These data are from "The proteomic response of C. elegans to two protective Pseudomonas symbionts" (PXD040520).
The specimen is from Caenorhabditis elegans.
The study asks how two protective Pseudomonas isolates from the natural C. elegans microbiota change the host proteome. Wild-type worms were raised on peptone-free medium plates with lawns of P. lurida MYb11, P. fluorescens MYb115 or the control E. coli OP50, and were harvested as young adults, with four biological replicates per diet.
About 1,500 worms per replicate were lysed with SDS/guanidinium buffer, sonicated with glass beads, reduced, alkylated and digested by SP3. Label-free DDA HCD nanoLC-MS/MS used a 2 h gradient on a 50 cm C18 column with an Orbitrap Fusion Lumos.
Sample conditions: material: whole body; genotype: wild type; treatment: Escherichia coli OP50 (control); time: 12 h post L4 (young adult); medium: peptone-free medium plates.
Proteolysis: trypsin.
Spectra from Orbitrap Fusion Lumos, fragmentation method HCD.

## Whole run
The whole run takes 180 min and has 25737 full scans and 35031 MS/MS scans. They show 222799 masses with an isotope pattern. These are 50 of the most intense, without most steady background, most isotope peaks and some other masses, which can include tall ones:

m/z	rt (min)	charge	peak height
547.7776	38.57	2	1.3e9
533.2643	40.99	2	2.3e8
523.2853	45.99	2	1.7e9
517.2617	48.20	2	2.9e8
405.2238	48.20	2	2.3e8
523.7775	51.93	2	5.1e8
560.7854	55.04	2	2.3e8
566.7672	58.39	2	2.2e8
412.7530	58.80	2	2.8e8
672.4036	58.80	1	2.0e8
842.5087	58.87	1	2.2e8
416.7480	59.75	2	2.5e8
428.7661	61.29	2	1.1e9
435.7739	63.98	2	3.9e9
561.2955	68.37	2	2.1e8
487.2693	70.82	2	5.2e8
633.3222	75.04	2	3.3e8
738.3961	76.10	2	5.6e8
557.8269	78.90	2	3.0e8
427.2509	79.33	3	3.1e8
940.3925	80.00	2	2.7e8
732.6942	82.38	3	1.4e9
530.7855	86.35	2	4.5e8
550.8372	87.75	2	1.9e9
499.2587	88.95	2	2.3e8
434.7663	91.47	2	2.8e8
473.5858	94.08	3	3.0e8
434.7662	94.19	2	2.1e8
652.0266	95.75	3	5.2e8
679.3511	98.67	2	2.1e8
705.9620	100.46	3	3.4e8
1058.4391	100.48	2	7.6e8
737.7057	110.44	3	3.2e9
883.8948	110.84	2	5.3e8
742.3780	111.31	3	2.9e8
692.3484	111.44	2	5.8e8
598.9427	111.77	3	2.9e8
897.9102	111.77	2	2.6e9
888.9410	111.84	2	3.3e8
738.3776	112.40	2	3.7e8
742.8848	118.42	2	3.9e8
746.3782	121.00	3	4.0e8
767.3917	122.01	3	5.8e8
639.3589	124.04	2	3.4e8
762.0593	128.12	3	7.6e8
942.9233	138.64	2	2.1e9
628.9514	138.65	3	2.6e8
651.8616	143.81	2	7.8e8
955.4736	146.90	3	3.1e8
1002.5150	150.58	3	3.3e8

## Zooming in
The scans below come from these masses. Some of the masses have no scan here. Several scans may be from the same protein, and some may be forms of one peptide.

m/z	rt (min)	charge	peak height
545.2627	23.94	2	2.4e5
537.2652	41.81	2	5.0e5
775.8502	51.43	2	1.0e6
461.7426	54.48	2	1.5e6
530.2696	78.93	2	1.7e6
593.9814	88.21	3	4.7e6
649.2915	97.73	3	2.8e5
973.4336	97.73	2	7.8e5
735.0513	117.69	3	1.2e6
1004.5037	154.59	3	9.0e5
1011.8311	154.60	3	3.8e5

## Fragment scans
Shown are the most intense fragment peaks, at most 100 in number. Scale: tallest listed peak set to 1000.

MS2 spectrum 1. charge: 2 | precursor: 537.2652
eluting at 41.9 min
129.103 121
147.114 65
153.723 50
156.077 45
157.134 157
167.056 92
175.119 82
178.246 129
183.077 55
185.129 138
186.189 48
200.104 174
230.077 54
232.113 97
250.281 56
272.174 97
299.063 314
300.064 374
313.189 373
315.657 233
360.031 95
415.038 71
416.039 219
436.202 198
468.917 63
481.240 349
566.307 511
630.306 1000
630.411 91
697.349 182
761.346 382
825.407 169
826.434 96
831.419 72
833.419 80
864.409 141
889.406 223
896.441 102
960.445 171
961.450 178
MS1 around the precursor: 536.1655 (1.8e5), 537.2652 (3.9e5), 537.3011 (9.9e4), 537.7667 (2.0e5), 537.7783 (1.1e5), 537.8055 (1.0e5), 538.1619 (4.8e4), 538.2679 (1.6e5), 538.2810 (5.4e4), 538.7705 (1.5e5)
Best candidate: IAQMPM[+15.9949]NPR (prob. 99%)
From: Transcriptional activator plp-1 (plp-1, Q94230)
Explained peaks:
630.31 → y5
566.31 → y5-CH4SO
761.35 → y6
313.19 → b3
315.66 → y5++
889.41 → y7
697.35 → y6-CH4SO
961.45 → y8 isotope
960.45 → y8
825.41 → y7-CH4SO
157.13 → a2
185.13 → b2
896.44 → y8-CH4SO
272.17 → y2
175.12 → y1

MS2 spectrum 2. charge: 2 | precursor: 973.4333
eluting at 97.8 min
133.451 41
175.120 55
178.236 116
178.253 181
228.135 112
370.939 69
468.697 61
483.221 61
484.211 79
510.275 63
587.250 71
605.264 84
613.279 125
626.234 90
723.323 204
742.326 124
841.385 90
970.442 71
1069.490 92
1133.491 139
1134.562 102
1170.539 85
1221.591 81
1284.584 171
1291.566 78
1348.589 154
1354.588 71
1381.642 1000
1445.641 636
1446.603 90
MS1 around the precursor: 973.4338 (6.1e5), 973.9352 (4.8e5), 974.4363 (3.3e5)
Best candidate: GDLNTPGGTYEVESM[+15.9949]GFR (prob. 99%)
From: Putative phospholipase B-like 3 (Y54F10AM.8, Q9BL07)
Explained peaks:
1381.64 → y13-CH4SO
1445.64 → y13
723.32 → y13++
1284.58 → y12-CH4SO
1348.59 → y12
1133.49 → y9
613.28 → y5
742.33 → y6
228.14 → int(LN)
841.39 → y7
1170.54 → y10-CH4SO
484.21 → b5-NH3
1291.57 → y11
970.44 → y8
483.22 → b5-H2O
175.12 → y1

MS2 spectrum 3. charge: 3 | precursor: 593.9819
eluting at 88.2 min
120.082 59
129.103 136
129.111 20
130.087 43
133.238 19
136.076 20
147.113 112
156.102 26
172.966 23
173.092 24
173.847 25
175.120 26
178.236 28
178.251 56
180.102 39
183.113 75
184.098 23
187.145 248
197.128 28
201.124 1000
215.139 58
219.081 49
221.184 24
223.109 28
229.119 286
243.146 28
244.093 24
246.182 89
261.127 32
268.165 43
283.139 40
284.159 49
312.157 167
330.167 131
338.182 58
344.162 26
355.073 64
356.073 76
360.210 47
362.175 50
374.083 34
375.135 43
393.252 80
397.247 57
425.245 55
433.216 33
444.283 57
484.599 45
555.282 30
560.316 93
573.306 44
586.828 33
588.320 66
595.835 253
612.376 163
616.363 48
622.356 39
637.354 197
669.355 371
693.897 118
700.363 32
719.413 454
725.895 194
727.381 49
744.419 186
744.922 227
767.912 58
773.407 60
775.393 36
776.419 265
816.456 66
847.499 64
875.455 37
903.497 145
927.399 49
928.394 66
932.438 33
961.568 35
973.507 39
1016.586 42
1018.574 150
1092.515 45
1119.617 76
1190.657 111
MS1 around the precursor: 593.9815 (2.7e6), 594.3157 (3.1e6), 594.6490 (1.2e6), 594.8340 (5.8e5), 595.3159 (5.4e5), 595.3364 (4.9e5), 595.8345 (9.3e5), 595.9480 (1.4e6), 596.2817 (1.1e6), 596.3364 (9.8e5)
Best candidate: DLTLM[+15.9949]ATGNKPSAAFVK (prob. 99%)
From: Disease resistance R13L4/SHOC-2-like LRR domain-containing protein (CELE_F56A8.3, Q95ZS5)
Explained peaks:
201.12 → a2
719.41 → y7
669.36 → y13++
229.12 → b2
776.42 → y15++
595.84 → y12++
187.15 → int(LT-CO)
744.92 → y15-CH4SO++ isotope
637.35 → y13-CH4SO++
725.90 → y14++
744.42 → y15-CH4SO++
312.16 → b3-H2O
1018.57 → y10
129.10 → y1-H2O
330.17 → b3
693.90 → y14-CH4SO++
147.11 → y1
1190.66 → y12
560.32 → y11++
246.18 → y2
393.25 → y3
1119.62 → y11
847.50 → y8
120.08 → imm F
767.91 → y15-NH3++
215.14 → int(LT)
425.25 → b4-H2O
362.18 → int(TLM[+15.9949])
219.08 → int(M[+15.9949]A)
360.21 → y7++
573.31 → int(PSAAFV)
268.17 → y5++
130.09 → y1-NH3
622.36 → y6
586.83 → y12-H2O++
433.22 → int(TLM[+15.9949]A)
261.13 → int(LM[+15.9949])
243.15 → int(NK)
197.13 → y3++
173.09 → int(AT)

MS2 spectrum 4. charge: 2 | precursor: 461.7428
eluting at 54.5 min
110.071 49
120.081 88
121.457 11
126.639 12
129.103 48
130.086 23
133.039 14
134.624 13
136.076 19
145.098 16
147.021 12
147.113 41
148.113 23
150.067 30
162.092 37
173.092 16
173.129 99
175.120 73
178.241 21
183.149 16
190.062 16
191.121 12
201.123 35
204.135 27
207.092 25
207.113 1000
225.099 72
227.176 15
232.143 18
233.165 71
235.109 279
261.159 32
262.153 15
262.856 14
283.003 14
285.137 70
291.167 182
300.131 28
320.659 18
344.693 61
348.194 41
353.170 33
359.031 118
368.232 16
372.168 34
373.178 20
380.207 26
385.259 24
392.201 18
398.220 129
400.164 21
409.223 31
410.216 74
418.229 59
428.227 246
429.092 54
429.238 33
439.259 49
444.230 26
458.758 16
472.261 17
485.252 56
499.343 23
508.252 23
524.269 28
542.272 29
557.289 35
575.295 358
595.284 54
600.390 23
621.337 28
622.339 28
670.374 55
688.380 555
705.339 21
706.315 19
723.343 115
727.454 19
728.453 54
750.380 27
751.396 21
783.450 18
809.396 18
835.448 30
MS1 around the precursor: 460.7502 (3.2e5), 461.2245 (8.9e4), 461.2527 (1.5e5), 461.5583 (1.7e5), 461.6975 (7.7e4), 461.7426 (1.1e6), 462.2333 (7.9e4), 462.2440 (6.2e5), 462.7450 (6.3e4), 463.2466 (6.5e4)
Best candidate: SFLFHSGK (prob. 99%)
From: Transcriptional activator plp-1 (plp-1, Q94230)
Explained peaks:
207.11 → a2
688.38 → y6
575.30 → y5
235.11 → b2
428.23 → y4
291.17 → y3
398.22 → int(LFH)
120.08 → imm F
410.22 → y4-H2O
225.10 → int(HS)
233.17 → int(FL-CO)
285.14 → int(FH)
344.69 → y6++
418.23 → y7++
485.25 → int(LFHS)
670.37 → y6-H2O
110.07 → imm H
129.10 → y1-H2O
348.19 → b3
147.11 → y1
557.29 → y5-H2O
372.17 → int(FHS)
261.16 → int(FL)
409.22 → y7-H2O++
835.45 → y7
204.14 → y2
130.09 → y1-NH3

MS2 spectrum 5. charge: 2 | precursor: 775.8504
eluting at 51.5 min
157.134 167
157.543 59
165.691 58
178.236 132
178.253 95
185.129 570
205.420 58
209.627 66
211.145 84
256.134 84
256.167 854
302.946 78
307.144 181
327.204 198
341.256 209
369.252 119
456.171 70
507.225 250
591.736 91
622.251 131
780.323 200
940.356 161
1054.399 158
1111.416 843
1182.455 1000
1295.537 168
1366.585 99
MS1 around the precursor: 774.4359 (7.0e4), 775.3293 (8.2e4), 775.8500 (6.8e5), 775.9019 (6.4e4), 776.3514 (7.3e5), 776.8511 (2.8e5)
Best candidate: LAAIAGNC[+57.0215]GTDAEC[+57.0215]K (prob. 99%)
From: Disease resistance R13L4/SHOC-2-like LRR domain-containing protein (CELE_F56A8.3, Q95ZS5)
Explained peaks:
1182.46 → y11
256.17 → b3
1111.42 → y10
185.13 → b2
507.23 → y4
341.26 → a4
780.32 → y7
327.20 → int(AAIA)
307.14 → y2
1295.54 → y12
157.13 → a2
940.36 → y8
1054.40 → y9
622.25 → y5
369.25 → b4
1366.59 → y13
591.74 → y11++

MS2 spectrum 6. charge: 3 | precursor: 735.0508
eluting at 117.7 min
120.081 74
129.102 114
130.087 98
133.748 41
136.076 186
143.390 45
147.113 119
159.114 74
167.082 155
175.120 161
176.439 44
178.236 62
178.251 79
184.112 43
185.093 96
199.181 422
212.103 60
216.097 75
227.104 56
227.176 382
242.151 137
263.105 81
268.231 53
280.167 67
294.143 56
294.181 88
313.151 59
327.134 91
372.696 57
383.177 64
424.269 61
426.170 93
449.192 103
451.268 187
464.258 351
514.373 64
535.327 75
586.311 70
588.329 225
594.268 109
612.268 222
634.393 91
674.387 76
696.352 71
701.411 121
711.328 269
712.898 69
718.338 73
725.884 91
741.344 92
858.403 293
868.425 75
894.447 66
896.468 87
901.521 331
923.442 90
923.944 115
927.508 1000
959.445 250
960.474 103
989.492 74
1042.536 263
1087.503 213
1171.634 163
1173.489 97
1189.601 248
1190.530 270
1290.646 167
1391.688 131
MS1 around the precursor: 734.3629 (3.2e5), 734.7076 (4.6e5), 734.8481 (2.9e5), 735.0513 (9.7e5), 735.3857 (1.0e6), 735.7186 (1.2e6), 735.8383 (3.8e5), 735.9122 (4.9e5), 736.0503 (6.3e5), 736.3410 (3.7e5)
Best candidate: ILIQTNETTFDPELHYIR (prob. 99%)
From: Uridine kinase (CELE_F19B6.1, H2L2A8)
Explained peaks:
927.51 → y7
199.18 → a2
227.18 → b2
464.26 → y7++
1042.54 → y8
1189.60 → y9
588.33 → y4
451.27 → y3
136.08 → imm Y
1290.65 → y10
175.12 → y1
242.15 → int(IQ)
1391.69 → y11
701.41 → y5
923.94 → y15-NH3++
923.44 → y15-H2O++
896.47 → b8-NH3
263.11 → int(FD)
216.10 → int(TN)
868.43 → y14++
120.08 → imm F
696.35 → y11++
227.10 → int(PE)

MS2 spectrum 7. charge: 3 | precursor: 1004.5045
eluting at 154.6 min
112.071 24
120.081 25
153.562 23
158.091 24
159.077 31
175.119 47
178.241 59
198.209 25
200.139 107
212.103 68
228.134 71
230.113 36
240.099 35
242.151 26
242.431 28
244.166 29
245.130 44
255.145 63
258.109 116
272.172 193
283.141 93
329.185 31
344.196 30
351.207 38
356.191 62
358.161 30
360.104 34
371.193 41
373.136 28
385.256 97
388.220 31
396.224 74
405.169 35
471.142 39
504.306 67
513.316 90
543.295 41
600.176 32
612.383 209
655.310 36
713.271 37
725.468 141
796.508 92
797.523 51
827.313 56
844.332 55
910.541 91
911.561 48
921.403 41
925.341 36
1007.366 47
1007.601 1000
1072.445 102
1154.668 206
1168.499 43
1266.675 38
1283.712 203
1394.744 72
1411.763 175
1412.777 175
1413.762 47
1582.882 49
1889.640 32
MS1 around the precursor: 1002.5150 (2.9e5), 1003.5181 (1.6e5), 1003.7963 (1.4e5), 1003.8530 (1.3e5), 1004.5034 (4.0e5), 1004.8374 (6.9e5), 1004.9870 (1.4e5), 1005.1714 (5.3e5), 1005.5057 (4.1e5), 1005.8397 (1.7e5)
Best candidate: NLQEDDELDLSASGIQEFPNAIVQLPR (prob. 99%)
From: Disease resistance R13L4/SHOC-2-like LRR domain-containing protein (CELE_F56A8.3, Q95ZS5)
Explained peaks:
1007.60 → y9
612.38 → y5
1154.67 → y10
1283.71 → y11
272.17 → y2
1411.76 → y12
1412.78 → y12 isotope
725.47 → y6
258.11 → int(QE)
200.14 → a2
1072.45 → b9
385.26 → y3
283.14 → int(PNA)
796.51 → y7
910.54 → y8
513.32 → y4
396.22 → int(PNAI)
1394.74 → y12-NH3
228.13 → b2
212.10 → int(PN)
504.31 → y9++
255.15 → y2-NH3
356.19 → b3
827.31 → b7-NH3
844.33 → b7
175.12 → y1
245.13 → int(FP)
1168.50 → b10-NH3
371.19 → int(LQE)
1266.68 → y11-NH3
230.11 → int(QE-CO)
240.10 → int(QE-H2O)
360.10 → int(EDD)
159.08 → int(SA)
329.19 → int(ASGI)
358.16 → int(DEL)
373.14 → int(QED)
242.15 → int(LQ)
120.08 → imm F
158.09 → y1-NH3

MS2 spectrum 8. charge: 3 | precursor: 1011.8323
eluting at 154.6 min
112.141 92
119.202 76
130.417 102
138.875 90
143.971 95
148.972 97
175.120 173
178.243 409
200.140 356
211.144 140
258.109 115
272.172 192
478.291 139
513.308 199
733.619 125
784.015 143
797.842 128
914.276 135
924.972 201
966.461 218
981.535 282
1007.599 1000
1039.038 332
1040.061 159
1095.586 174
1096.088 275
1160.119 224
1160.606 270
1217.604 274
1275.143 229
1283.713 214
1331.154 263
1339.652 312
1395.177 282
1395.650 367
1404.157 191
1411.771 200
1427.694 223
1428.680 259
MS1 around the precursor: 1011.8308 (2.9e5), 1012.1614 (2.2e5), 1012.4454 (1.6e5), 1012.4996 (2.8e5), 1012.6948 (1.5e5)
Best candidate: unassigned

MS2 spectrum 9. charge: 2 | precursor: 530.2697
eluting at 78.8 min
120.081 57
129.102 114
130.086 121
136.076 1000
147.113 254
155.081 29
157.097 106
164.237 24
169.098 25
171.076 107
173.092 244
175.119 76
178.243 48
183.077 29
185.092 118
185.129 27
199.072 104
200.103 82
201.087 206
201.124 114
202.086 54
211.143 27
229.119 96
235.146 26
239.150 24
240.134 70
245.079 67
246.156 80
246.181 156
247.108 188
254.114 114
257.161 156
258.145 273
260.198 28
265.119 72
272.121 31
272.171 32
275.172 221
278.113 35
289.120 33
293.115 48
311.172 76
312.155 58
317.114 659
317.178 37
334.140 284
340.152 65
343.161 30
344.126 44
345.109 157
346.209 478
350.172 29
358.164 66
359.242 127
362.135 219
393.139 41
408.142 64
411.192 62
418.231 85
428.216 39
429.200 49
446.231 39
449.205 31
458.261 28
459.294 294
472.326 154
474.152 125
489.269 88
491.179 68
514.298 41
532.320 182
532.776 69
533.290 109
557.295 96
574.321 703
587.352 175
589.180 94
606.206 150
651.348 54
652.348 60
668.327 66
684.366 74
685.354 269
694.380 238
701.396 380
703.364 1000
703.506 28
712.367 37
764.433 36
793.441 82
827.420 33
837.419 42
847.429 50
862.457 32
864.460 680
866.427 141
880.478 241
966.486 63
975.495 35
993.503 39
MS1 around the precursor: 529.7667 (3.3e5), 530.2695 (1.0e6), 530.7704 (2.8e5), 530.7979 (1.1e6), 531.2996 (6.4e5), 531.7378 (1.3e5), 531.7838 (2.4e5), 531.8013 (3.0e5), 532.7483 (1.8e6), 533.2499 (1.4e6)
Best candidate: unassigned

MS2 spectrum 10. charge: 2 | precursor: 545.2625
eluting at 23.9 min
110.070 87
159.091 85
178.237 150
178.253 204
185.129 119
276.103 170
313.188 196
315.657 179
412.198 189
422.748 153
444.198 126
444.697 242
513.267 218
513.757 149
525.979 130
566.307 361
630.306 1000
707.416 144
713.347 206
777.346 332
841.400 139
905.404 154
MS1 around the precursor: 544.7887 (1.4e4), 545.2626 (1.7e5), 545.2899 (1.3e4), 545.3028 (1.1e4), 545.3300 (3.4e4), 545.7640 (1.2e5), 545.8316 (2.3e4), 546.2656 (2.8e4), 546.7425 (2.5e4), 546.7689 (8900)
Against scan 1, the neutral mass is about 15.99 Da heavier. Shared peaks include that scan's b2, b3, y5 and y5++. Shifted by that mass: scan 1's y6 to 777.35, y7 to 905.40.
Best candidate: IAQM[+15.9949]PM[+15.9949]NPR (prob. 90%)
From: Transcriptional activator plp-1 (plp-1, Q94230)
Explained peaks:
630.31 → y5
566.31 → y5-CH4SO
777.35 → y6
444.70 → y7-NH3++
513.27 → precursor-CH4SO++
713.35 → y6-CH4SO
313.19 → b3
315.66 → y5++
276.10 → int(QM[+15.9949])
905.40 → y7
841.40 → y7-CH4SO
185.13 → b2

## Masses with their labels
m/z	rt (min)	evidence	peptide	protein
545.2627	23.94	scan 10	IAQM[+15.9949]PM[+15.9949]NPR	plp-1
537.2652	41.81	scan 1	IAQMPM[+15.9949]NPR	plp-1
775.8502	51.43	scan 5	LAAIAGNC[+57.0215]GTDAEC[+57.0215]K	Disease resistance R13L4/SHOC-2-like LRR domain-containing protein (Q95ZS5)
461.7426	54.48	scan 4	SFLFHSGK	plp-1
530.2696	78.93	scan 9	not assigned	-
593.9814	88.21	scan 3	DLTLM[+15.9949]ATGNKPSAAFVK	Disease resistance R13L4/SHOC-2-like LRR domain-containing protein (Q95ZS5)
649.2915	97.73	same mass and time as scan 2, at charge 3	GDLNTPGGTYEVESM[+15.9949]GFR	Y54F10AM.8
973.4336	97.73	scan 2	GDLNTPGGTYEVESM[+15.9949]GFR	Y54F10AM.8
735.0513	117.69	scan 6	ILIQTNETTFDPELHYIR	Uridine kinase (H2L2A8)
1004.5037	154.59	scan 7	NLQEDDELDLSASGIQEFPNAIVQLPR	Disease resistance R13L4/SHOC-2-like LRR domain-containing protein (Q95ZS5)
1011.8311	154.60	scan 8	not assigned	-

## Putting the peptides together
- Scans 1, 4 and 10: 2 peptides of Transcriptional activator plp-1 (plp-1, Q94230). These scans cover residues 119-127 and 174-181 of its 226 residues.
- Scans 3, 5 and 7: 3 peptides of Disease resistance R13L4/SHOC-2-like LRR domain-containing protein (CELE_F56A8.3, Q95ZS5). These scans cover residues 13-39, 123-137 and 286-302 of its 444 residues.